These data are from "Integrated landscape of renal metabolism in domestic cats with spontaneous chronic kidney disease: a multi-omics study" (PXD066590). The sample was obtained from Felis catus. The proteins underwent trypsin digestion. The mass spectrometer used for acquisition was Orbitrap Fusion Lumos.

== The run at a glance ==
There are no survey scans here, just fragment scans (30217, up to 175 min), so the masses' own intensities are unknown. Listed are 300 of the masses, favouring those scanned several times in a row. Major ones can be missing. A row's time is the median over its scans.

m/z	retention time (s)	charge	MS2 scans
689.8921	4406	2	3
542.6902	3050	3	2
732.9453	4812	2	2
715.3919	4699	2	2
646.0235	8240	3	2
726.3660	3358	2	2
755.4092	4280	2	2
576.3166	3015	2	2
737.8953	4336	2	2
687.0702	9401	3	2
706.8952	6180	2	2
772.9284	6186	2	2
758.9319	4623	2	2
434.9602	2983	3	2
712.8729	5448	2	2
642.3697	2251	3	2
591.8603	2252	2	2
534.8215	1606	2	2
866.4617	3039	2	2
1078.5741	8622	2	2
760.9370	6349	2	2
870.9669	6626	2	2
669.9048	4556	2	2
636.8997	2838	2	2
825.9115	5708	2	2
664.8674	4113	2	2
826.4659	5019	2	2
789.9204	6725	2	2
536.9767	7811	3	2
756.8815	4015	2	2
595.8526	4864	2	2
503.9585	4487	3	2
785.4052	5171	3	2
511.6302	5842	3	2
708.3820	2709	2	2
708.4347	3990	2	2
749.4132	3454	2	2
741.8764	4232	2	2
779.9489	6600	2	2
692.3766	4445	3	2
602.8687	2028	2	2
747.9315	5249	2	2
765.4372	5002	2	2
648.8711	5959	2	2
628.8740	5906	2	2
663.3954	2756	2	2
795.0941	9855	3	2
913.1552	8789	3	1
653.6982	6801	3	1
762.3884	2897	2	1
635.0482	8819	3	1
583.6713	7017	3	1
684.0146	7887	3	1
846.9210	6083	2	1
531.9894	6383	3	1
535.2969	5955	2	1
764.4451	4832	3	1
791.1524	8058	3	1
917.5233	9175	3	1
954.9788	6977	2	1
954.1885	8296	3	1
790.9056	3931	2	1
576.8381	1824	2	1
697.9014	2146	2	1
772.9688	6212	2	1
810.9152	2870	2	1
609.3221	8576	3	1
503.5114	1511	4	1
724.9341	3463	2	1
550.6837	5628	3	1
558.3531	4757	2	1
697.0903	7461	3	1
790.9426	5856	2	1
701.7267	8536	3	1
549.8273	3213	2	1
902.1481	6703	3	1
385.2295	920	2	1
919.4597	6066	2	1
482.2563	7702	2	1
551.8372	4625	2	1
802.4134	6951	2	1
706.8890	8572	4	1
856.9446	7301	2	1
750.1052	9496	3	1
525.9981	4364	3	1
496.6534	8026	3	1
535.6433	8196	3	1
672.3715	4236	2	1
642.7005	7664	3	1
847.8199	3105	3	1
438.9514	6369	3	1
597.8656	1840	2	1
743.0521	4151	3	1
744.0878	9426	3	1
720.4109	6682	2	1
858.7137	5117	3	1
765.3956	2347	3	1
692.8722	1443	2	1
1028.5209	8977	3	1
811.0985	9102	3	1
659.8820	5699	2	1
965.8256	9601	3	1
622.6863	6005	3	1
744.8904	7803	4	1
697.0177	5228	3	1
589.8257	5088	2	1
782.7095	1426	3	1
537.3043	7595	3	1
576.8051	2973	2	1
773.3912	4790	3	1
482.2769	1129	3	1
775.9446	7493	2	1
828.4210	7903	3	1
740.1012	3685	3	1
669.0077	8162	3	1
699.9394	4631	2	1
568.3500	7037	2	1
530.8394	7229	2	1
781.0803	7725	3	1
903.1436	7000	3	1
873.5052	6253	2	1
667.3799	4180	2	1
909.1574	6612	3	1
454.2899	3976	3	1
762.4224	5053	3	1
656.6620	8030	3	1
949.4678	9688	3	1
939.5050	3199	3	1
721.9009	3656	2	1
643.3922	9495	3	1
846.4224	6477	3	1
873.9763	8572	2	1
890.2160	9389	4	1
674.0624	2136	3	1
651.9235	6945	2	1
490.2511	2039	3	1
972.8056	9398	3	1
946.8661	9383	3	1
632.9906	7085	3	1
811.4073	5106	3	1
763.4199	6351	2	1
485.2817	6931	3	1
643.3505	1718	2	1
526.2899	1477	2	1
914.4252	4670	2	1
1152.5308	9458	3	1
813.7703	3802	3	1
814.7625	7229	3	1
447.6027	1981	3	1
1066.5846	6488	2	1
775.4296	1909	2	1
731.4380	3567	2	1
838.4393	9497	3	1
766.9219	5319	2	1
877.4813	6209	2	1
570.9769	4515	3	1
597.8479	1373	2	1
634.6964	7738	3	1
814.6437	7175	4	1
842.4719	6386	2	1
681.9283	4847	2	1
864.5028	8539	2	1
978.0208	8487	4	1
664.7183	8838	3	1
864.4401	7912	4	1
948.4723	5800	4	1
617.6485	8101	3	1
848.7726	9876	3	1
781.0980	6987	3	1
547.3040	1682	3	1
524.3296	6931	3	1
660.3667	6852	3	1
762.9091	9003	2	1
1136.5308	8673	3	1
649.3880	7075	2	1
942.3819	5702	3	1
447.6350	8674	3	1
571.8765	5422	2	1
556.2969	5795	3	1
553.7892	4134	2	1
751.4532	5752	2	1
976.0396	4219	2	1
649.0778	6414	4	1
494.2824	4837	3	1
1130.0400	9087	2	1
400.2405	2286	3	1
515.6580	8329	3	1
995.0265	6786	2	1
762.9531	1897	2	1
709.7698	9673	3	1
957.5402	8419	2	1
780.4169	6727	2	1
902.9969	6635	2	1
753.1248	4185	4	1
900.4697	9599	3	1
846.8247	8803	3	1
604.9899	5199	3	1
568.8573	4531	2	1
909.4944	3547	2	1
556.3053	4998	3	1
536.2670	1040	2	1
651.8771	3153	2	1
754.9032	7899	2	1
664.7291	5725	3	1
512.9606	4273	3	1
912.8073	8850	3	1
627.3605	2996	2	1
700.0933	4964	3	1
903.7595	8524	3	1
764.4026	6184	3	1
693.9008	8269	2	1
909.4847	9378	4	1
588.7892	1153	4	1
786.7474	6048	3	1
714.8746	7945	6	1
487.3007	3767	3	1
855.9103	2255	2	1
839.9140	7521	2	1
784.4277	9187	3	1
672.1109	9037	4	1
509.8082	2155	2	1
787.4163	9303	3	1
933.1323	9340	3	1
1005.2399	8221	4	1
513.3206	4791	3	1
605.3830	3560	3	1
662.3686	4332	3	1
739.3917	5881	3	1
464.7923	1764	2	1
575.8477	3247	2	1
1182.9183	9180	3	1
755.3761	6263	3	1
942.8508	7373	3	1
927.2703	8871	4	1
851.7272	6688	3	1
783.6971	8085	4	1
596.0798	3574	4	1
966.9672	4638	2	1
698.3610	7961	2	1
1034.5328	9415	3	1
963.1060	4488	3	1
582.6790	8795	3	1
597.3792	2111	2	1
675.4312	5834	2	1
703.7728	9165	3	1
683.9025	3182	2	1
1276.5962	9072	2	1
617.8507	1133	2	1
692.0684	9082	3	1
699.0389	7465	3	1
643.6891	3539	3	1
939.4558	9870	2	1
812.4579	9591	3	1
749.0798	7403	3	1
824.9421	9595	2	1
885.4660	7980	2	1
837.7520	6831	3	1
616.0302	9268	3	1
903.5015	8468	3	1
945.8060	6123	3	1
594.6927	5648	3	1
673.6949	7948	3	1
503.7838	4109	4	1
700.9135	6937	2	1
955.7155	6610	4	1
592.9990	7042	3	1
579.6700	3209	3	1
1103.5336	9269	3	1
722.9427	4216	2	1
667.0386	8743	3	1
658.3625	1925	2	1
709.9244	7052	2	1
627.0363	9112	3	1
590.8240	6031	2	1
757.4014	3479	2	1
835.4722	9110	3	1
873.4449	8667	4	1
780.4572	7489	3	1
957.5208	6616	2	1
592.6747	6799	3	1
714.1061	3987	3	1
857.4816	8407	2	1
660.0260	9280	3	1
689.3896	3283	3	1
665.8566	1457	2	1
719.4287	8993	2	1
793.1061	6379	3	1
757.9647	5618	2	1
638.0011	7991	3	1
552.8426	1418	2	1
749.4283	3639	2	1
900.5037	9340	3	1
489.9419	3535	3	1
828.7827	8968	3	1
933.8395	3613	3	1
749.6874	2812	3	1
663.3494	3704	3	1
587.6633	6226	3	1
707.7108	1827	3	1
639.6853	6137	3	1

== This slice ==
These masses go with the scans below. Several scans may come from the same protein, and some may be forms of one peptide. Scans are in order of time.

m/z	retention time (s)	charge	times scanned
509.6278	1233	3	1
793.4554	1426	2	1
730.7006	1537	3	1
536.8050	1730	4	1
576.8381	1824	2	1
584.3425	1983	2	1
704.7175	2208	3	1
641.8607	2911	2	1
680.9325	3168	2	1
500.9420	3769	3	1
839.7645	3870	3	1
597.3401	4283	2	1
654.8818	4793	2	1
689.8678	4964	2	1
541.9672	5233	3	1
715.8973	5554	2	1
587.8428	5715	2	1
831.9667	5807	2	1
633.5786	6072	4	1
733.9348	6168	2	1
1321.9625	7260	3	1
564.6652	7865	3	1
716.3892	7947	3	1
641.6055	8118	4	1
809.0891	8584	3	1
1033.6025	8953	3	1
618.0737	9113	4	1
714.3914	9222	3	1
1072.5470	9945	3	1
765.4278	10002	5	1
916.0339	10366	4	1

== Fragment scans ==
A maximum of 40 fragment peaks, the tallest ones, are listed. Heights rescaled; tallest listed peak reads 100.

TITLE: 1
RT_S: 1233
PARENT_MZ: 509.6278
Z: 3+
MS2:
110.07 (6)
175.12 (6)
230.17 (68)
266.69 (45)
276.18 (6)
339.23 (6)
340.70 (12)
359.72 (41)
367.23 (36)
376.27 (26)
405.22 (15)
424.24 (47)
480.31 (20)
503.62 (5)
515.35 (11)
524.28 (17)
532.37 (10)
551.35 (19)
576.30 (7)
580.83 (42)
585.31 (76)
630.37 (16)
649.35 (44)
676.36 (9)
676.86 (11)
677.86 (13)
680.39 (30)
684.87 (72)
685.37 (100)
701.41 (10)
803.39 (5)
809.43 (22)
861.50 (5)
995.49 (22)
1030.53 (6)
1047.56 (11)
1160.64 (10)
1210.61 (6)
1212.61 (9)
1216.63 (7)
Explained peaks:
110.07,immonium H
230.17,cleaved tag
266.69,y2++
276.18,b3++
339.23,a1+
340.70,b4++
359.72,y4++
367.23,b1+
376.27,y1+
405.22,b5++
424.24,y5++
480.31,b2+
503.62,precursor-H2O+++
515.35,y2-NH3+
524.28,y7++
532.37,y2+
551.35,b3+
576.30,b8++
580.83,y8++
630.37,y3-NH3+
680.39,b4+
701.41,y4-NH3+
809.43,b5+
995.49,b7+
1030.53,y7-NH3+
1047.56,y7+
1160.64,y8+
Best candidate: (+229.16)-HIAEEADRK(+229.16)
Estimated confidence: very high, 99%
Protein: Tropomyosin 4 (TPM4, A0ABI7YWZ5)

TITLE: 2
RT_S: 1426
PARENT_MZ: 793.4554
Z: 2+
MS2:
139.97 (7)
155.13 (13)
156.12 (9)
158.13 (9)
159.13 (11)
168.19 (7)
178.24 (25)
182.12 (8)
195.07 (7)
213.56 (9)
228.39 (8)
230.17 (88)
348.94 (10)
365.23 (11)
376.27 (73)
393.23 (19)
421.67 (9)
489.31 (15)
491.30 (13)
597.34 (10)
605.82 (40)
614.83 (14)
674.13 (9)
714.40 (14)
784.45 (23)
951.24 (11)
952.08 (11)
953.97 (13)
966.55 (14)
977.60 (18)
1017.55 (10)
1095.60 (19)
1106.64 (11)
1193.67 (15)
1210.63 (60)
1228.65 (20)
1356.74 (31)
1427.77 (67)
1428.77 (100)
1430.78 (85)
Explained peaks:
230.17,cleaved tag
365.23,a1+
376.27,y1+
393.23,b1+
489.31,y4++
491.30,y2+
597.34,y6++
605.82,b6++
784.45,precursor-H2O++
966.55,b4+
977.60,y4+
1095.60,b5+
1106.64,y5+
1193.67,y6+
1210.63,b6+
Best candidate: (+229.16)-YSEK(+229.16)EDK(+229.16)
Estimated confidence: very high, 99%
Protein: Tropomyosin 4 (TPM4, A0ABI7YWZ5)

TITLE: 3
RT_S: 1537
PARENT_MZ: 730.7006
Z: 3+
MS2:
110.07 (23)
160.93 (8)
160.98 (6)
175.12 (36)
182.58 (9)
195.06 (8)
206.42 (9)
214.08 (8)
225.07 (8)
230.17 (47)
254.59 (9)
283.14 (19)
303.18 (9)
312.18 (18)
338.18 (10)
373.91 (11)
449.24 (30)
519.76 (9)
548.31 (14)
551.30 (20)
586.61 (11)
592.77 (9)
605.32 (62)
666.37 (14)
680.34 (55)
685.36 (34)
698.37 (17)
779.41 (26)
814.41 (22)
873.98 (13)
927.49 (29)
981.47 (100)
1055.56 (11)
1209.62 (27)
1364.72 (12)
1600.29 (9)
Explained peaks:
110.07,immonium H
175.12,y1+
230.17,cleaved tag
283.14,PGQ internal
312.18,y2+
449.24,y3+
519.76,y8-NH3++
548.31,y4+
551.30,b3+
605.32,y10++
680.34,b4+
685.36,y5+
779.41,b5+
814.41,y6+
927.49,y7+
981.47,b7+
1055.56,y8+
1209.62,y10+
Best candidate: (+229.16)-ASYEVSDPGQLEHVHHR
Estimated confidence: very high, 99%
Protein: ATP-dependent 6-phosphofructokinase (PFKP, A0ABI7YTJ9)

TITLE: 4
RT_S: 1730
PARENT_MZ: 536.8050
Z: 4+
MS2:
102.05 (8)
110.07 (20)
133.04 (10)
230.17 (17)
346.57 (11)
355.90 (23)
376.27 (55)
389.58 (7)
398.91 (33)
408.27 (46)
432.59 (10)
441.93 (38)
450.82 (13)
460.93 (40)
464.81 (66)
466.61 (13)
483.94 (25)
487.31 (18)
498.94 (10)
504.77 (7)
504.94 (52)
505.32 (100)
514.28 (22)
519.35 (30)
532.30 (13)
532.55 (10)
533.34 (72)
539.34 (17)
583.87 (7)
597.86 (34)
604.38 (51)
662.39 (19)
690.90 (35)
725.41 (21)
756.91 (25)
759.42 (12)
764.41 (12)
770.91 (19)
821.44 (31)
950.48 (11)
Explained peaks:
102.05,immonium E
110.07,immonium H
133.04,immonium C(cam)
230.17,cleaved tag
355.90,b5+++
376.27,y1+
398.91,b6+++
408.27,b3++
441.93,b7+++
460.93,b8+++
464.81,b4++
487.31,y2-H2O+
505.32,y2+
514.28,b9+++
532.30,precursor-H2O++++
532.55,precursor-NH3++++
533.34,b5++
597.86,b6++
604.38,y3+
662.39,b7++
690.90,b8++
764.41,y4+
770.91,b9++
821.44,y5+
950.48,y6+
Best candidate: (+229.16)-VK(+229.16)EIHEEGC(+57.02)VEK(+229.16)
Estimated confidence: very high, 99%
Protein: CD63 antigen (CD63, Q76B49)

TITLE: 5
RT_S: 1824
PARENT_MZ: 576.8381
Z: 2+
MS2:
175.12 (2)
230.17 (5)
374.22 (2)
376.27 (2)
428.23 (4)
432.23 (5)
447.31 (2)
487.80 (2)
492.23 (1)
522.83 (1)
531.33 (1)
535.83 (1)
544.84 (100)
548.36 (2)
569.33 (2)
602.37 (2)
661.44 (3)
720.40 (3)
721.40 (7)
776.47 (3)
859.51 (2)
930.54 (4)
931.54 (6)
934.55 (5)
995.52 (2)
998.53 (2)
Explained peaks: no ion series assigned
Best candidate: unknown

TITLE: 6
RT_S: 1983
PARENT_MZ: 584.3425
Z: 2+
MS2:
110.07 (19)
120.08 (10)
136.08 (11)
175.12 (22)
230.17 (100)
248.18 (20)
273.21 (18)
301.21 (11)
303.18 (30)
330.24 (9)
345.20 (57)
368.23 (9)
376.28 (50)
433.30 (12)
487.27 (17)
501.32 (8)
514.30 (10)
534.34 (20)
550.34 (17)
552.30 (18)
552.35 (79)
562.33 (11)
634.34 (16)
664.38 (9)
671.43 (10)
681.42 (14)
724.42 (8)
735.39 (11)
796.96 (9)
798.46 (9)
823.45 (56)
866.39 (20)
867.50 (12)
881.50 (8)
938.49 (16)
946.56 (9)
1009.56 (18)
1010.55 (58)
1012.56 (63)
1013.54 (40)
Explained peaks:
120.08,immonium F
230.17,cleaved tag
330.24,a2+
376.28,y1+
433.30,y2+
487.27,b3+
534.34,y3+
634.34,b4+
681.42,y4+
735.39,b5+
881.50,y6+
Best candidate: (+229.16)-GAEFTGK(+229.16)
Estimated confidence: very high, 99%
Protein: MIT domain-containing protein (SPART, A0ABI7ZCJ8)

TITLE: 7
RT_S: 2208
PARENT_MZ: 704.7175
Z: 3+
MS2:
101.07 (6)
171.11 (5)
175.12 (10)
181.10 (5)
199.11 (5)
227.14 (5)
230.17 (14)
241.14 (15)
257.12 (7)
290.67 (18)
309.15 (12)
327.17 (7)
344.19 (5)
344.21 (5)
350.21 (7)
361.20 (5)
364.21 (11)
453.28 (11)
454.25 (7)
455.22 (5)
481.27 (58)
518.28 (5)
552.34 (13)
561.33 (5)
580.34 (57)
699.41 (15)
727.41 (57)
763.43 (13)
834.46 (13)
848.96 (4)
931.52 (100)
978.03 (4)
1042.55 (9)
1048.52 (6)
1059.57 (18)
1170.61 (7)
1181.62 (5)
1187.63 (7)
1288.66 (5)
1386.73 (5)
Explained peaks:
101.07,immonium Q
171.11,PT-CO internal
175.12,y1+
181.10,PT-H2O internal
199.11,PT internal
230.17,cleaved tag
241.14,b3++
257.12,QQ internal
290.67,b4++
309.15,PTQ-H2O internal
327.17,PTQ internal
344.19,y3-NH3+
344.21,b2+
364.21,b5++
453.28,a3+
454.25,b7-H2O++
455.22,PTQQ internal
481.27,b3+
518.28,b8-H2O++
552.34,a4+
561.33,y5+
580.34,b4+
699.41,a5+
727.41,b5+
763.43,y7+
834.46,y8+
931.52,y9+
1042.55,y10-NH3+
1059.57,y10+
1170.61,y11-NH3+
1181.62,b9+
1187.63,y11+
Best candidate: (+229.16)-GGHVFPTQQPATTTVVSR
Estimated confidence: very high, 99%
Protein: P-type domain-containing protein (MGAM, A0ABI7Z024)

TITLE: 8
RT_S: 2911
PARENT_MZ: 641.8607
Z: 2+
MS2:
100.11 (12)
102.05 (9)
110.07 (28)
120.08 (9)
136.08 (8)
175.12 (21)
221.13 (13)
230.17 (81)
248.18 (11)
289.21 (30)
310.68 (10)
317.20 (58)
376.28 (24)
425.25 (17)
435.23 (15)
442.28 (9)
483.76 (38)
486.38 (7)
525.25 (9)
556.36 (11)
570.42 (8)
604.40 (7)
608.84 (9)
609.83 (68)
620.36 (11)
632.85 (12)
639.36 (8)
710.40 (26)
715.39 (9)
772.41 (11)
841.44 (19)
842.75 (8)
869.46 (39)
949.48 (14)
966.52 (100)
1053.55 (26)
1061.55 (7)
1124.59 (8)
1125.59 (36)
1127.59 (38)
Explained peaks:
175.12,y1+
230.17,cleaved tag
289.21,a1+
317.20,b1+
425.25,y4-NH3+
435.23,y9++
442.28,y4+
483.76,y10++
525.25,PPGAAM internal
632.85,precursor-H2O++
639.36,b5+
710.40,b6+
715.39,y7+
772.41,y8+
841.44,b7+
869.46,y9+
949.48,y10-NH3+
966.52,y10+
Best candidate: (+229.16)-SPPGAAMPGLR
Estimated confidence: very high, 99%
Protein: MARVEL domain-containing protein (CMTM3, A0ABI7W468)

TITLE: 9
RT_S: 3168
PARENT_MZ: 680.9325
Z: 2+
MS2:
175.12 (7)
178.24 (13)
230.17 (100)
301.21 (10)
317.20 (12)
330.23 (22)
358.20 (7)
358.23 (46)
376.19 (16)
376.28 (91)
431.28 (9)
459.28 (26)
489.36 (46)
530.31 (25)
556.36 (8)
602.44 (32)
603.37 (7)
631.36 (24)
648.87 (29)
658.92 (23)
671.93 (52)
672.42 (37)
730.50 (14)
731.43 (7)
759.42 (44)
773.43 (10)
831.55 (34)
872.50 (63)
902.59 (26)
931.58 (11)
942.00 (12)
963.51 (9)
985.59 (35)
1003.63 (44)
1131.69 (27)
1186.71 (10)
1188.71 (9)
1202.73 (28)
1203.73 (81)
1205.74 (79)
Explained peaks:
230.17,cleaved tag
330.23,a1+
358.23,b1+
376.28,y1+
431.28,a2+
459.28,b2+
489.36,y2+
530.31,b3+
602.44,y3+
603.37,a4+
631.36,b4+
671.93,precursor-H2O++
672.42,precursor-NH3++
730.50,y4+
731.43,a5+
759.42,b5+
831.55,y5+
872.50,b6+
902.59,y6+
985.59,b7+
1003.63,y7+
Best candidate: (+229.16)-QTATQLLK(+229.16)
Estimated confidence: very high, 99%
Protein: 60S ribosomal protein L7a (RPL7A, A0ABI7VU21)

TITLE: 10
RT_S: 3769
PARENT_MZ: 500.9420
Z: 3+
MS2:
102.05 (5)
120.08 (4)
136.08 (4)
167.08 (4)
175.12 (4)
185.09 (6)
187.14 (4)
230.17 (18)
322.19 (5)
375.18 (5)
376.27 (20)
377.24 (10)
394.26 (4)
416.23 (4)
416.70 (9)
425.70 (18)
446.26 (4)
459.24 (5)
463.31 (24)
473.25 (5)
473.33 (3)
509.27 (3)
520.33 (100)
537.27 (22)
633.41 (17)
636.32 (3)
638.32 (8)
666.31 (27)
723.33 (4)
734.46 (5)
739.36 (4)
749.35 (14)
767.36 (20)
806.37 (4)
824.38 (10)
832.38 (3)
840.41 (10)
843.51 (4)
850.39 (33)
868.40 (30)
Explained peaks:
102.05,immonium E
120.08,immonium F
230.17,cleaved tag
322.19,y7+++
376.27,y1+
377.24,b1+
463.31,y2+
509.27,a2+
520.33,y3+
537.27,b2+
633.41,y4+
638.32,a3+
666.31,b3+
734.46,y5+
739.36,a4+
749.35,b4-H2O+
767.36,b4+
840.41,a5+
850.39,b5-H2O+
868.40,b5+
Best candidate: (+229.16)-FC(+57.02)ETTIGSK(+229.16)
Estimated confidence: very high, 99%
Protein: Glycerol-3-phosphate dehydrogenase [NAD(+)] (GPD1L, A0ABI7WYZ4)

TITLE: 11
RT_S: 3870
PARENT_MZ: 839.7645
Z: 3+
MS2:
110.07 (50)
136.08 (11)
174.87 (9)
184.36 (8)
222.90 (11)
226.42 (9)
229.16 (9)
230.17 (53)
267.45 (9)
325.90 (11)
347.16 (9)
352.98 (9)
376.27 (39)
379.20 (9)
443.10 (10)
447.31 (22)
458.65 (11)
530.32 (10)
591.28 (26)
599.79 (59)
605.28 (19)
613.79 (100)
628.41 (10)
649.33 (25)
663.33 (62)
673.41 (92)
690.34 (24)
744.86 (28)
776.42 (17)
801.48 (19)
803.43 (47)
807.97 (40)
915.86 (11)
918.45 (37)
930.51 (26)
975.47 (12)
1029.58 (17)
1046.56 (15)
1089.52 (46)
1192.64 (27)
Explained peaks:
110.07,immonium H
136.08,immonium Y
230.17,cleaved tag
376.27,y1+
447.31,y2+
530.32,b3+
605.28,b9-NH3++
613.79,b9++
663.33,b10++
673.41,y4+
690.34,b4+
744.86,b11++
803.43,b5+
918.45,b6+
930.51,y6+
975.47,b7+
1029.58,y7+
1089.52,b8+
1192.64,y8+
Best candidate: (+229.16)-SNVC(+57.02)IN(+0.98)GNHVYVEQPEAK(+229.16)
Estimated confidence: very high, 99%
Protein: RAB11 family interacting protein 1 (RAB11FIP1, A0ABI7XWJ8)

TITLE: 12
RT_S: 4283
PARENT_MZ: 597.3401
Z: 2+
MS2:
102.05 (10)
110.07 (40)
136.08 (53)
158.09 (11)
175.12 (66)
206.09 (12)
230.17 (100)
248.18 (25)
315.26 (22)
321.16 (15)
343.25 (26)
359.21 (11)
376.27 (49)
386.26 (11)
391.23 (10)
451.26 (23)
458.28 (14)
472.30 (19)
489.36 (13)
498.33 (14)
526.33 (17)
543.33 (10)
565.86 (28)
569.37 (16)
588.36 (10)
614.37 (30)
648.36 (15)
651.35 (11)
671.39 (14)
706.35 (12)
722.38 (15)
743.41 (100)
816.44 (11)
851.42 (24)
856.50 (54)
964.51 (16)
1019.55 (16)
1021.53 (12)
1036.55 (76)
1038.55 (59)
Explained peaks:
102.05,immonium E
136.08,immonium Y
158.09,y1-NH3+
175.12,y1+
230.17,cleaved tag
315.26,a1+
321.16,y2-NH3+
343.25,b1+
451.26,y3+
472.30,b2+
543.33,b3+
614.37,b4+
651.35,y5+
722.38,y6+
743.41,b5+
851.42,y7+
856.50,b6+
1019.55,b7+
Best candidate: (+229.16)-LEAAELYR
Estimated confidence: very high, 99%
Protein: Uridine 5'-monophosphate synthase (UMPS, A0ABI7ZKL7)

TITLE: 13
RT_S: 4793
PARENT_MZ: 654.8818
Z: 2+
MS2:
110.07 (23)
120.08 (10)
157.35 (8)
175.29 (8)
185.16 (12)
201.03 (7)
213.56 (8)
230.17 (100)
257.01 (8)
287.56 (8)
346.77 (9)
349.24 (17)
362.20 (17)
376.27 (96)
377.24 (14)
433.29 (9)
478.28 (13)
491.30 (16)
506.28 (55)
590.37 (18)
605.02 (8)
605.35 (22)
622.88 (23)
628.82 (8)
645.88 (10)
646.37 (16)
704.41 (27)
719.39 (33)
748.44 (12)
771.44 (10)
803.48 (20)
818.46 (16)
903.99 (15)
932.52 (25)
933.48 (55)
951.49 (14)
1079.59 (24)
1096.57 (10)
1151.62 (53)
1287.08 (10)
Explained peaks:
120.08,immonium F
230.17,cleaved tag
349.24,a1+
376.27,y1+
377.24,b1+
478.28,a2+
491.30,y2+
506.28,b2+
590.37,y3+
605.35,b3+
646.37,precursor-NH3++
704.41,y4+
719.39,b4+
803.48,y5+
818.46,b5+
932.52,y6+
933.48,b6+
Best candidate: (+229.16)-FEVNVDK(+229.16)
Estimated confidence: very high, 99%
Protein: Calponin-homology (CH) domain-containing protein (FLNB, A0ABI7YC43)

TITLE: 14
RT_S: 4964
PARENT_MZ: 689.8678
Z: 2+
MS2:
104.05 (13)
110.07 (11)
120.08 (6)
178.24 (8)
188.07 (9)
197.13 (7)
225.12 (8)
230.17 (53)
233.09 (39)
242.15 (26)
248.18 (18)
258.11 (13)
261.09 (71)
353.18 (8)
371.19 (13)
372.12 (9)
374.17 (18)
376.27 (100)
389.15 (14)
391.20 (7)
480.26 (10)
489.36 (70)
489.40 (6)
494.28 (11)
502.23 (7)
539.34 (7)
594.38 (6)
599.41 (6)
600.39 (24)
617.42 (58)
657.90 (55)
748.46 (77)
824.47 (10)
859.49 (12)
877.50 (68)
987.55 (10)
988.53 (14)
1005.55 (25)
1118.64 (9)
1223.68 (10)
Explained peaks:
104.05,immonium M
230.17,cleaved tag
233.09,a2+
242.15,LQ internal
258.11,QE internal
261.09,b2+
353.18,ELQ-H2O internal
371.19,ELQ internal
374.17,b3+
376.27,y1+
389.15,QEM internal
489.36,y2+
494.28,y6-H2O++
502.23,b4+
599.41,y3-H2O+
600.39,y3-NH3+
617.42,y3+
748.46,y4+
859.49,y5-H2O+
877.50,y5+
987.55,y6-H2O+
988.53,y6-NH3+
1005.55,y6+
1118.64,y7+
Best candidate: MELQEMQLK(+229.16)
Estimated confidence: low, 50%
Next best: MEIQEMQLK(+229.16) (low, 50%)
Protein: Tropomyosin 4 (TPM4, A0ABI7YWZ5)

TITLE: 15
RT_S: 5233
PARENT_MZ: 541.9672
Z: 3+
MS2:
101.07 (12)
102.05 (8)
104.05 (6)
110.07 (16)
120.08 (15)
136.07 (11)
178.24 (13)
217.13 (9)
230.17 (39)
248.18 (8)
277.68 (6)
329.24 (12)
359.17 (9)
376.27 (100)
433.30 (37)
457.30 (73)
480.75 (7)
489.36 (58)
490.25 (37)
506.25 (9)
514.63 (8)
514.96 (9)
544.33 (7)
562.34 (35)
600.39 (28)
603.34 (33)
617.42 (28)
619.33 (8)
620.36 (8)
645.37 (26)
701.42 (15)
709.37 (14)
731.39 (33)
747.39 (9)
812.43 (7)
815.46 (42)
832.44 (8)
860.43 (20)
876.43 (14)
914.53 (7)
Explained peaks:
101.07,immonium Q
102.05,immonium E
104.05,immonium M
230.17,cleaved tag
376.27,y1+
489.36,y2+
490.25,b2+
600.39,y3-NH3+
603.34,b3+
617.42,y3+
731.39,b4+
832.44,a5+
860.43,b5+
Best candidate: (+229.16)-MELQEM(+15.99)QLK(+229.16)
Estimated confidence: low, 50%
Next best: (+229.16)-MEIQEM(+15.99)QLK(+229.16) (low, 50%)
Protein: Tropomyosin 4 (TPM4, A0ABI7YWZ5)

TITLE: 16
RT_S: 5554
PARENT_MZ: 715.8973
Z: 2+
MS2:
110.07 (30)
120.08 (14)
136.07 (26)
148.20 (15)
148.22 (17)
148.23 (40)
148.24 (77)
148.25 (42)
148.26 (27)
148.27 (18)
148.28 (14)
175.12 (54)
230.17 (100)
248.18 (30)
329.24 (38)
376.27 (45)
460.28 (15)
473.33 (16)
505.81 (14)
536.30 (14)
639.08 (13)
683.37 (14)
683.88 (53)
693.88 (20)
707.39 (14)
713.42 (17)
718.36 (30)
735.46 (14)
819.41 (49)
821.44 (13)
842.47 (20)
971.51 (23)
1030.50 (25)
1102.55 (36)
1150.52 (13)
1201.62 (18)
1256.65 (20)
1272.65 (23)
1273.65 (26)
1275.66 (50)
Explained peaks:
175.12,y1+
230.17,cleaved tag
329.24,b1+
460.28,b2+
713.42,y6+
718.36,b4+
819.41,b5+
842.47,y7+
971.51,y8+
1030.50,b7+
1102.55,y9+
Best candidate: (+229.16)-VMEETPNILR
Estimated confidence: very high, 99%
Protein: RAB11 family interacting protein 1 (RAB11FIP1, A0ABI7XWJ8)

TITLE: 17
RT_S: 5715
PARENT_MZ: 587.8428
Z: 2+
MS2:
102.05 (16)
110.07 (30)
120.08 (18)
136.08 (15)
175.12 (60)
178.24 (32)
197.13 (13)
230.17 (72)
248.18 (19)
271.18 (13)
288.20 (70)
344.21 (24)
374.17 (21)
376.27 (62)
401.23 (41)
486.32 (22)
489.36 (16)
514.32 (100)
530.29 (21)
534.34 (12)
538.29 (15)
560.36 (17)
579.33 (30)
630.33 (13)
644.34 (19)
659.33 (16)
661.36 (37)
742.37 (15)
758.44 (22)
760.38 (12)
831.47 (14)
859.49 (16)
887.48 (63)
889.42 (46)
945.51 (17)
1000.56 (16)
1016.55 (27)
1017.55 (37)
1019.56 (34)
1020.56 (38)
Explained peaks:
102.05,immonium E
120.08,immonium F
175.12,y1+
230.17,cleaved tag
271.18,y2-NH3+
288.20,y2+
344.21,b1+
579.33,precursor-NH3++
758.44,b5+
831.47,y7+
859.49,a6+
887.48,b6+
1000.56,b7+
Best candidate: (+229.16)-NPFGIEIR
Estimated confidence: low, 50%
Protein: P-type domain-containing protein (MGAM, A0ABI7Z024), if the peptide is right

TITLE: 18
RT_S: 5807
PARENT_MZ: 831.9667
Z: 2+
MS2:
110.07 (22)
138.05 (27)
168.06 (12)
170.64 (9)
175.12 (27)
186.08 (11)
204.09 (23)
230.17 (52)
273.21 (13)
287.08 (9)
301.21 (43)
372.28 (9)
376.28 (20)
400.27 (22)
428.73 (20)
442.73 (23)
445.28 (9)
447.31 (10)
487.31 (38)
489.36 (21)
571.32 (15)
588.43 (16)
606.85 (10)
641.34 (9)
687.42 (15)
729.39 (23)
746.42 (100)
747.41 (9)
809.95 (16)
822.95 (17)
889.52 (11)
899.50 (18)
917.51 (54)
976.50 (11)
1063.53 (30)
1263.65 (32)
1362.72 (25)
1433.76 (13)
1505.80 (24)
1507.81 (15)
Explained peaks:
175.12,y1+
230.17,cleaved tag
273.21,a1+
301.21,b1+
372.28,a2+
400.27,b2+
487.31,b3+
687.42,b5+
729.39,y6-NH3+
746.42,y6+
822.95,precursor-H2O++
889.52,a7+
899.50,b7-H2O+
917.51,b7+
976.50,y8+
1063.53,y9+
1263.65,y11+
1362.72,y12+
Best candidate: (+229.16)-AVSISTEPPTYLR
Estimated confidence: very high, 99%
Protein: SWI/SNF-related matrix-associated actin-dependent regulator of chromatin subfamily B member 1 (SMARCB1, A0ABI8AFQ9)

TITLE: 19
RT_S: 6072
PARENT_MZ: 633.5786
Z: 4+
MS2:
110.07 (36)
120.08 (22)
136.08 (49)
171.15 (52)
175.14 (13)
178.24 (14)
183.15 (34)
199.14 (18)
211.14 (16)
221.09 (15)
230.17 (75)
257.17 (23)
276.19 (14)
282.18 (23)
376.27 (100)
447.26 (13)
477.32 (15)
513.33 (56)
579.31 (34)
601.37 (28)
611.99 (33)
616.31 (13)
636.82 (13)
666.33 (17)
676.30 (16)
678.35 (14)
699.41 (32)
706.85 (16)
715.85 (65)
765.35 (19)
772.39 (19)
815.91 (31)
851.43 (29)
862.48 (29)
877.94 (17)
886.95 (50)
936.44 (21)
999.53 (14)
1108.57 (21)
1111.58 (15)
Explained peaks:
110.07,immonium H
120.08,immonium F
136.08,immonium Y
230.17,cleaved tag
257.17,y2++
376.27,y1+
513.33,y2+
676.30,b4+
765.35,b10++
936.44,b13++
Best candidate: (+229.16)-SDEDYLYREELTQFHK(+229.16)
Estimated confidence: high, 90%
Protein: NADPH--cytochrome P450 reductase (POR, A0ABI7WFQ3)

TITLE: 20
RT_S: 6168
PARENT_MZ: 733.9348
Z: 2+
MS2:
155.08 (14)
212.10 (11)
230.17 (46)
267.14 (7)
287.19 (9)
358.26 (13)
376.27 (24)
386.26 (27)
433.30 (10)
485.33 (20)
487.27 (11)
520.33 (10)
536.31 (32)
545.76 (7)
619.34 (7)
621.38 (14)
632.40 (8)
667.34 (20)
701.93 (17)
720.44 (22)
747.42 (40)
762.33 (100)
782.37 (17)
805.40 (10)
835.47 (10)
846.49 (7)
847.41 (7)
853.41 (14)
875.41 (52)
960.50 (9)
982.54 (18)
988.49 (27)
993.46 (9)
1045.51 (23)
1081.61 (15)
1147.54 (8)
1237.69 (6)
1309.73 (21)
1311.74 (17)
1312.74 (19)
Explained peaks:
230.17,cleaved tag
287.19,b1+
358.26,a2+
376.27,y1+
386.26,b2+
433.30,y2+
485.33,b3+
520.33,y3+
621.38,y4+
632.40,b4+
720.44,y5+
747.42,b5+
835.47,y6+
846.49,b6+
982.54,y7+
1081.61,y8+
Best candidate: (+229.16)-GVVFDVTSGK(+229.16)
Estimated confidence: very high, 99%
Protein: Cytochrome b5 heme-binding domain-containing protein (NENF, A0ABI7W6X1)

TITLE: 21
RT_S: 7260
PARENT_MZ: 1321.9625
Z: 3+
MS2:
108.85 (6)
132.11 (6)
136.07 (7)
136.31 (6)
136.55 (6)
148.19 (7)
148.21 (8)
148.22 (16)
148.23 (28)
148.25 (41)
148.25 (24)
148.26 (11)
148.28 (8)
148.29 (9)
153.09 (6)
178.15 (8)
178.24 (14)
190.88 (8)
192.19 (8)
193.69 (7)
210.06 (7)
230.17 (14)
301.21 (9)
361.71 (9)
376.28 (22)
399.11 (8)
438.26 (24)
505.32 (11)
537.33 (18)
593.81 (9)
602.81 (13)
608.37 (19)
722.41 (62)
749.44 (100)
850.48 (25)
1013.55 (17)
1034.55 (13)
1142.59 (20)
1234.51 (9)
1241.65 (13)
Explained peaks:
136.07,immonium Y
230.17,cleaved tag
301.21,b1+
361.71,b5++
376.28,y1+
438.26,b2+
505.32,y2+
537.33,b3+
602.81,b11-H2O++
608.37,b4+
722.41,b5+
749.44,y4+
850.48,y5+
1013.55,y6+
1034.55,b9+
1142.59,y7+
1241.65,y8+
Best candidate: (+229.16)-AHVANPSGASTEC(+57.02)FVTDNADGTYQVEYTPFEK(+229.16)
Estimated confidence: high, 90%
Protein: Calponin-homology (CH) domain-containing protein (FLNB, A0ABI7YC43)

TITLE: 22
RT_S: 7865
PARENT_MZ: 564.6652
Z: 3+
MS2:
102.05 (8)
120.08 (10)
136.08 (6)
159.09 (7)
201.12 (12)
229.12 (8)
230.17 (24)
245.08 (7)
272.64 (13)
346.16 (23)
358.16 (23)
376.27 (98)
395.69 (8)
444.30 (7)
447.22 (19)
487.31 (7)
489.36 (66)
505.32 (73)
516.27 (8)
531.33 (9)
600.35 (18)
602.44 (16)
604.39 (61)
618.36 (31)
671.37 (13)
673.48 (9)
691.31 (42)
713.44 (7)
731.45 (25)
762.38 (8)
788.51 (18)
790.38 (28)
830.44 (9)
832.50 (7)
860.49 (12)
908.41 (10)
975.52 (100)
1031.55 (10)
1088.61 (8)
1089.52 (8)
Explained peaks:
102.05,immonium E
201.12,IS internal
229.12,DI internal
230.17,cleaved tag
245.08,ED internal
358.16,LED internal
376.27,y1+
444.30,b2+
487.31,y2-H2O+
505.32,y2+
531.33,b3+
600.35,b4-H2O+
604.39,y3+
618.36,b4+
713.44,b5-H2O+
731.45,b5+
832.50,y5+
860.49,b6+
975.52,b7+
1088.61,b8+
Best candidate: (+229.16)-TISSLEDIVEK(+229.16)
Estimated confidence: very high, 99%
Protein: Transmembrane protein 192 (TMEM192, A0ABI7X4A6)

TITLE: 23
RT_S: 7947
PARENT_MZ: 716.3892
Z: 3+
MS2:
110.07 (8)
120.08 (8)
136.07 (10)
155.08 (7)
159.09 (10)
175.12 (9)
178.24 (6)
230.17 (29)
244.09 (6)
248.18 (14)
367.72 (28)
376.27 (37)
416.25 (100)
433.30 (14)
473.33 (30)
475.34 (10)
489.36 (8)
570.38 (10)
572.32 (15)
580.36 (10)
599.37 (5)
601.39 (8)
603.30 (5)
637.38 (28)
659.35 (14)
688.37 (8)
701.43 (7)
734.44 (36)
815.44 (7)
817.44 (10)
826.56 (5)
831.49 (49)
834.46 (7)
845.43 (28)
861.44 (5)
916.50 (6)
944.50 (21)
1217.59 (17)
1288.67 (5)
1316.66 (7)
Explained peaks:
120.08,immonium F
155.08,PG internal
159.09,immonium W
230.17,cleaved tag
244.09,QD internal
367.72,y5++
376.27,y1+
416.25,y6++
433.30,y2+
572.32,b3+
580.36,y3+
637.38,y4+
659.35,b4+
734.44,y5+
817.44,a5+
831.49,y6+
845.43,b5+
944.50,b6+
1217.59,b9+
1288.67,a10+
1316.66,b10+
Best candidate: (+229.16)-VQDSWVTN(+0.98)GVPPGFGK(+229.16)
Estimated confidence: high, 95%
Protein: Dimethylglycine dehydrogenase (DMGDH, A0ABI7YBQ1)

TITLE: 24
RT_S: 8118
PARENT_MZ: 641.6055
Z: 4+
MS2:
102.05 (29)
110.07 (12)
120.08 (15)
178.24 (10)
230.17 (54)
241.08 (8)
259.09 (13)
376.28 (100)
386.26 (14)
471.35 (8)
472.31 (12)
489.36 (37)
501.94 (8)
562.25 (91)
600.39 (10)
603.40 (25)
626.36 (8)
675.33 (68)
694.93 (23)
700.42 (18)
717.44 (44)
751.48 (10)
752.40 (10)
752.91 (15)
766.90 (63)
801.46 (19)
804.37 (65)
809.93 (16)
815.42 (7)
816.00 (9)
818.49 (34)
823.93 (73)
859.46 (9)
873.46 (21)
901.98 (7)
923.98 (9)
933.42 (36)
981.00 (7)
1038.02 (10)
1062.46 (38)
Explained peaks:
102.05,immonium E
230.17,cleaved tag
241.08,EE-H2O internal
259.09,EE internal
376.28,y1+
471.35,y2-H2O+
472.31,K(+229.16)N internal
489.36,y2+
562.25,b3+
600.39,ELK(+229.16) internal
603.40,y3+
675.33,b4+
694.93,y8++
700.42,y4-NH3+
717.44,y4+
751.48,y9++
766.90,b9++
801.46,y5-NH3+
804.37,b5+
815.42,b10-NH3++
816.00,y10++
818.49,y5+
823.93,b10++
873.46,b11++
923.98,b12++
933.42,b6+
981.00,b13++
1038.02,b14++
1062.46,b7+
Best candidate: (+229.16)-C(+57.02)GDLEEELK(+229.16)NVTNNLK(+229.16)
Estimated confidence: very high, 99%
Protein: Tropomyosin 4 (TPM4, A0ABI7YWZ5)

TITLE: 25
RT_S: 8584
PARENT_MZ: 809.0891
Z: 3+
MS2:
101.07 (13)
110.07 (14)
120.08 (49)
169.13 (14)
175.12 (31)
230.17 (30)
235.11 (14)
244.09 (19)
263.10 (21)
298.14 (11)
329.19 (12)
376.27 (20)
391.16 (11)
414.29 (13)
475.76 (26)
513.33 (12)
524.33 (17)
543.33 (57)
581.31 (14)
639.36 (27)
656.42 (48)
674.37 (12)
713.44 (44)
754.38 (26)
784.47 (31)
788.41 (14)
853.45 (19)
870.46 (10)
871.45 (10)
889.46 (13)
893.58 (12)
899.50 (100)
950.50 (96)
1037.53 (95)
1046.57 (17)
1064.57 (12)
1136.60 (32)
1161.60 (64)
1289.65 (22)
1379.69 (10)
Explained peaks:
101.07,immonium Q
110.07,immonium H
120.08,immonium F
175.12,y1+
230.17,cleaved tag
235.11,DF-CO internal
244.09,DQ internal
263.10,DF internal
391.16,FDQ internal
414.29,b2+
475.76,y8++
524.33,y4+
543.33,b3+
639.36,y5+
656.42,b4+
713.44,b5+
754.38,y6+
784.47,b6+
853.45,y7+
899.50,b7+
950.50,y8+
1037.53,y9+
1046.57,b8+
1136.60,y10+
1161.60,b9+
1289.65,b10+
1379.69,y12+
Best candidate: (+229.16)-ALELGADFDQVSPVDDVLHR
Estimated confidence: very high, 99%
Protein: Prominin 2 (PROM2, A0ABI7XZV1)

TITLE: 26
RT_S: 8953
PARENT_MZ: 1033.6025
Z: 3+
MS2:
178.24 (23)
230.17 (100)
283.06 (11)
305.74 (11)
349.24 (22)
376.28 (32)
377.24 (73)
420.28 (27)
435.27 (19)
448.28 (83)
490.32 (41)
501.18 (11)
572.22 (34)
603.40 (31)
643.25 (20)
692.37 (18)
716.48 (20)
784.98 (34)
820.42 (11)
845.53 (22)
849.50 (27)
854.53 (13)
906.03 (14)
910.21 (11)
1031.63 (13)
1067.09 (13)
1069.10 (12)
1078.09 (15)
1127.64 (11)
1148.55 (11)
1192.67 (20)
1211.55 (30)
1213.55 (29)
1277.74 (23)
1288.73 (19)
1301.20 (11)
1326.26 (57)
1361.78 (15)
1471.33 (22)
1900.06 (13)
Explained peaks:
230.17,cleaved tag
349.24,a1+
376.28,y1+
377.24,b1+
420.28,a2+
448.28,b2+
490.32,y2+
603.40,y3+
716.48,y4+
784.98,b10++
845.53,y5+
849.50,b11++
854.53,b6+
906.03,b12++
1031.63,y7+
1069.10,b15-H2O++
1078.09,b15++
1127.64,b16++
1277.74,y18++
1288.73,y9+
1326.26,y19++
1361.78,y20++
Best candidate: (+229.16)-FAPPLVIK(+229.16)EDEIQESVEIINK(+229.16)
Estimated confidence: very high, 99%
Protein: Ornithine aminotransferase (OAT, A0ABI7WPF8)

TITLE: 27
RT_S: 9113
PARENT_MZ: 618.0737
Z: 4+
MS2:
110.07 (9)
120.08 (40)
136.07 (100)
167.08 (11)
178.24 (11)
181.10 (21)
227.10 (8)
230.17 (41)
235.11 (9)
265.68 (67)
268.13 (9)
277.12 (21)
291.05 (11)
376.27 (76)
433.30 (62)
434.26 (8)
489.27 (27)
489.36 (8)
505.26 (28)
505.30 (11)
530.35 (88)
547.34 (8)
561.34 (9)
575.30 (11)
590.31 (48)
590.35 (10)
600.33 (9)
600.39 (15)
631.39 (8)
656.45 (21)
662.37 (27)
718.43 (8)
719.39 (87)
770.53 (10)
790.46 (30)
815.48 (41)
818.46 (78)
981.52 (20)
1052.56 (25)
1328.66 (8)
Explained peaks:
120.08,immonium F
136.07,immonium Y
230.17,cleaved tag
235.11,YA internal
265.68,y3++
277.12,FE internal
376.27,y1+
433.30,y2+
434.26,b2+
530.35,y3+
547.34,b3+
631.39,y4+
662.37,b4+
718.43,y5+
719.39,b5+
790.46,a6+
815.48,y6+
818.46,b6+
981.52,b7+
1052.56,b8+
1328.66,b10+
Best candidate: (+229.16)-GFLDGVYAFEYYPSTPGK(+229.16)
Estimated confidence: very high, 99%
Protein: Calponin-homology (CH) domain-containing protein (FLNB, A0ABI7YC43)

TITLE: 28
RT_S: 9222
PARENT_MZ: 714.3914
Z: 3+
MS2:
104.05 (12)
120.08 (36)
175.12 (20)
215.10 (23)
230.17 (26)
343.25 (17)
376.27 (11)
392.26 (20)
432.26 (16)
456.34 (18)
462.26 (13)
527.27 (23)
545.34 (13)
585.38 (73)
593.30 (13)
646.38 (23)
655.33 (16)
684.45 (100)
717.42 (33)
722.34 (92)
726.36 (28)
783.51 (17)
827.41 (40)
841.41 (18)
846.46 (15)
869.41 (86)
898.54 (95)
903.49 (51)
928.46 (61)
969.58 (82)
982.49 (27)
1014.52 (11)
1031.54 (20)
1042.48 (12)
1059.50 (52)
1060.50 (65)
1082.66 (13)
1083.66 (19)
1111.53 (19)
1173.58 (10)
Explained peaks:
104.05,immonium M
175.12,y1+
215.10,VD internal
230.17,cleaved tag
343.25,b1+
456.34,b2+
527.27,y4+
585.38,b3+
655.33,y5+
684.45,b4+
726.36,y6+
783.51,b5+
827.41,y7+
898.54,b6+
928.46,y8+
969.58,b7+
1059.50,y9+
1060.50,y9+ 13C
1082.66,b8+
Best candidate: (+229.16)-IIEVVDAIMTTAQSHQR
Estimated confidence: very high, 99%
Protein: ATP-dependent 6-phosphofructokinase (PFKP, A0ABI7YTJ9)
Probable co-eluting peptide: (+229.16)-TMMEFLEQGEATLSVAR (3+, m/z 714.70): y4+ 432.26, b2+ 462.26, y5+ 545.34, b3+ 593.30, y6+ 646.38, y7+ 717.42, b4+ 722.34, y8+ 846.46, b5+ 869.41, y9+ 903.49, b6+ 982.49, y10+ 1031.54, b7+ 1111.53

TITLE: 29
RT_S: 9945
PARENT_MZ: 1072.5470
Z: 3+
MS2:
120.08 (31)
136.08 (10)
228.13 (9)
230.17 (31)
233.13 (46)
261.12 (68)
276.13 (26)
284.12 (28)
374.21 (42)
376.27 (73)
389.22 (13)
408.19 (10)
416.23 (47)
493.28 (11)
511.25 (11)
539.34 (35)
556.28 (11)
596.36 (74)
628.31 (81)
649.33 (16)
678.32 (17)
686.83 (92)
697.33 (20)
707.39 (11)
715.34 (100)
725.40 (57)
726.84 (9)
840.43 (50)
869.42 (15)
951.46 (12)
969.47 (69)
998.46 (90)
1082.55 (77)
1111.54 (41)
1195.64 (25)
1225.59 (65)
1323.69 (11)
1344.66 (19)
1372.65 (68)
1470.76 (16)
Explained peaks:
120.08,immonium F
136.08,immonium Y
228.13,LN internal
230.17,cleaved tag
233.13,PY-CO internal
261.12,PY internal
276.13,FQ internal
284.12,PGE internal
374.21,PYL internal
376.27,y1+
389.22,LFQ internal
408.19,FPY internal
416.23,b2+
511.25,PGELN internal
539.34,y2+
596.36,y3+
628.31,b4+
649.33,PYLFQ internal
697.33,b5-H2O+
707.39,y4-H2O+
715.34,b5+
725.40,y4+
840.43,y5+
869.42,b7+
951.46,y6-H2O+
969.47,y6+
998.46,b8+
1082.55,y7+
1111.54,b9+
1195.64,y8+
1225.59,b10+
1323.69,y9+
1344.66,a11+
1372.65,b11+
1470.76,y10+
Best candidate: (+229.16)-GEPDSPGELNFPYLFQLLEDEGYK(+229.16)
Estimated confidence: very high, 99%
Protein: Hydroxypyruvate isomerase (putative) (HYI, A0ABI8AF89)

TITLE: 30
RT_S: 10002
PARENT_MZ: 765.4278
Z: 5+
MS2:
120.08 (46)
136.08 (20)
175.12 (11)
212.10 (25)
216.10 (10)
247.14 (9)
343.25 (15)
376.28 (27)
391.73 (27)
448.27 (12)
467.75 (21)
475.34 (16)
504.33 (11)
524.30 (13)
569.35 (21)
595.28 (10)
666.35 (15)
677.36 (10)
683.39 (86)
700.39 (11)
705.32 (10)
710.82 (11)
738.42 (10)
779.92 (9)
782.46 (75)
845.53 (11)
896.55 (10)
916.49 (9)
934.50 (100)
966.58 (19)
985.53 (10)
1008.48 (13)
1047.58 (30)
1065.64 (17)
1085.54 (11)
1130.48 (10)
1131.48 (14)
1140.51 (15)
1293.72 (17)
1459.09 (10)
Explained peaks:
120.08,immonium F
175.12,y1+
212.10,PN internal
247.14,VF internal
343.25,b1+
467.75,y7++
524.30,y8++
569.35,b3+
683.39,b4+
700.39,y5+
782.46,b5+
934.50,y7+
966.58,b7+
1047.58,y8+
1065.64,b8+
1293.72,y10+
Best candidate: (+229.16)-LPENVIAVPNLSEAVQDADLLVFVIPHQFIHR
Estimated confidence: high, 90%
Protein: Glycerol-3-phosphate dehydrogenase [NAD(+)] (GPD1L, A0ABI7WYZ4)

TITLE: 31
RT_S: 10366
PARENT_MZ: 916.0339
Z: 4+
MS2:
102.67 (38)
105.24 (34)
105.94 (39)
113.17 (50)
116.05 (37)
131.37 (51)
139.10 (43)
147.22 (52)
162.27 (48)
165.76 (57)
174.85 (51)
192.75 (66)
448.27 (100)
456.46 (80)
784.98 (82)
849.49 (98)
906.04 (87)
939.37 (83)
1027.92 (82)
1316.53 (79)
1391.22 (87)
Explained peaks:
448.27,b2+
784.98,b10++
849.49,b11++
906.04,b12++
Best candidate: (+229.16)-FAPPLVIK(+229.16)EDEIQESVEIINK(+229.16)TILSF selected as M+1
Estimated confidence: low, 60%
Protein: Ornithine aminotransferase (OAT, A0ABI7WPF8), if the peptide is right

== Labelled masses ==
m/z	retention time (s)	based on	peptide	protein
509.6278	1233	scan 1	(+229.16)-HIAEEADRK(+229.16)	TPM4
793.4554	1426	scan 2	(+229.16)-YSEK(+229.16)EDK(+229.16)	TPM4
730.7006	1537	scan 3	(+229.16)-ASYEVSDPGQLEHVHHR	PFKP
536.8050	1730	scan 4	(+229.16)-VK(+229.16)EIHEEGC(+57.02)VEK(+229.16)	CD63
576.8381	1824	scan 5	unlabelled	-
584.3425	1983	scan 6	(+229.16)-GAEFTGK(+229.16)	SPART
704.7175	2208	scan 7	(+229.16)-GGHVFPTQQPATTTVVSR	MGAM
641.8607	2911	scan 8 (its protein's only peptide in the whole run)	(+229.16)-SPPGAAMPGLR	CMTM3 (rests on one peptide)
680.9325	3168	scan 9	(+229.16)-QTATQLLK(+229.16)	RPL7A
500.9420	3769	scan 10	(+229.16)-FC(+57.02)ETTIGSK(+229.16)	GPD1L
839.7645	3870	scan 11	(+229.16)-SNVC(+57.02)IN(+0.98)GNHVYVEQPEAK(+229.16)	RAB11FIP1
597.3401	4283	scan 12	(+229.16)-LEAAELYR	UMPS
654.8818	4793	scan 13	(+229.16)-FEVNVDK(+229.16)	FLNB
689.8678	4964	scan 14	MELQEMQLK(+229.16) (I or L uncertain)	TPM4
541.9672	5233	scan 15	(+229.16)-MELQEM(+15.99)QLK(+229.16) (I or L uncertain)	TPM4
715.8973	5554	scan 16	(+229.16)-VMEETPNILR	RAB11FIP1
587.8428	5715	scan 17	(+229.16)-NPFGIEIR (only a guess)	MGAM, if the peptide is right
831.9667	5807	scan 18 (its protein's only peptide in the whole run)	(+229.16)-AVSISTEPPTYLR	SMARCB1 (rests on one peptide)
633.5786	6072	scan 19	(+229.16)-SDEDYLYREELTQFHK(+229.16)	POR
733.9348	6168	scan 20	(+229.16)-GVVFDVTSGK(+229.16)	NENF
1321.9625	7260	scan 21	(+229.16)-AHVANPSGASTEC(+57.02)FVTDNADGTYQVEYTPFEK(+229.16)	FLNB
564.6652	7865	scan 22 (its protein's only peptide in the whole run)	(+229.16)-TISSLEDIVEK(+229.16)	TMEM192 (rests on one peptide)
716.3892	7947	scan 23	(+229.16)-VQDSWVTN(+0.98)GVPPGFGK(+229.16)	DMGDH
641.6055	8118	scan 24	(+229.16)-C(+57.02)GDLEEELK(+229.16)NVTNNLK(+229.16)	TPM4
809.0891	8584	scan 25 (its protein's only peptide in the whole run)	(+229.16)-ALELGADFDQVSPVDDVLHR	PROM2 (rests on one peptide)
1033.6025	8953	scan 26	(+229.16)-FAPPLVIK(+229.16)EDEIQESVEIINK(+229.16)	OAT
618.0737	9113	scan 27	(+229.16)-GFLDGVYAFEYYPSTPGK(+229.16)	FLNB
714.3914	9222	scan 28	(+229.16)-IIEVVDAIMTTAQSHQR	PFKP
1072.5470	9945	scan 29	(+229.16)-GEPDSPGELNFPYLFQLLEDEGYK(+229.16)	HYI
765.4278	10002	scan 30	(+229.16)-LPENVIAVPNLSEAVQDADLLVFVIPHQFIHR	GPD1L
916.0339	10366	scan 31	(+229.16)-FAPPLVIK(+229.16)EDEIQESVEIINK(+229.16)TILSF selected as M+1 (uncertain)	OAT, if the peptide is right

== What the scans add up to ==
- Scans 1, 2, 14, 15 and 24: 4 peptides of Tropomyosin 4 (TPM4, A0ABI7YWZ5). These scans cover residues 105-113, 117-125, 154-169 and 178-184 of its 248 residues.
- Scans 3 and 28: 2 peptides of ATP-dependent 6-phosphofructokinase (PFKP, A0ABI7YTJ9). These scans cover residues 326-342 and 949-965 of its 973 residues.
- Scans 10 and 30: 2 peptides of Glycerol-3-phosphate dehydrogenase [NAD(+)] (GPD1L, A0ABI7WYZ4). These scans cover residues 71-102 and 163-171 of its 351 residues.
- Scans 11 and 16: 2 peptides of RAB11 family interacting protein 1 (RAB11FIP1, A0ABI7XWJ8). These scans cover residues 318-335 and 1257-1266 of its 1278 residues.
- Scans 13, 21 and 27: 3 peptides of Calponin-homology (CH) domain-containing protein (FLNB, A0ABI7YC43). These scans cover residues 343-349, 505-522 and 1268-1299 of its 2633 residues.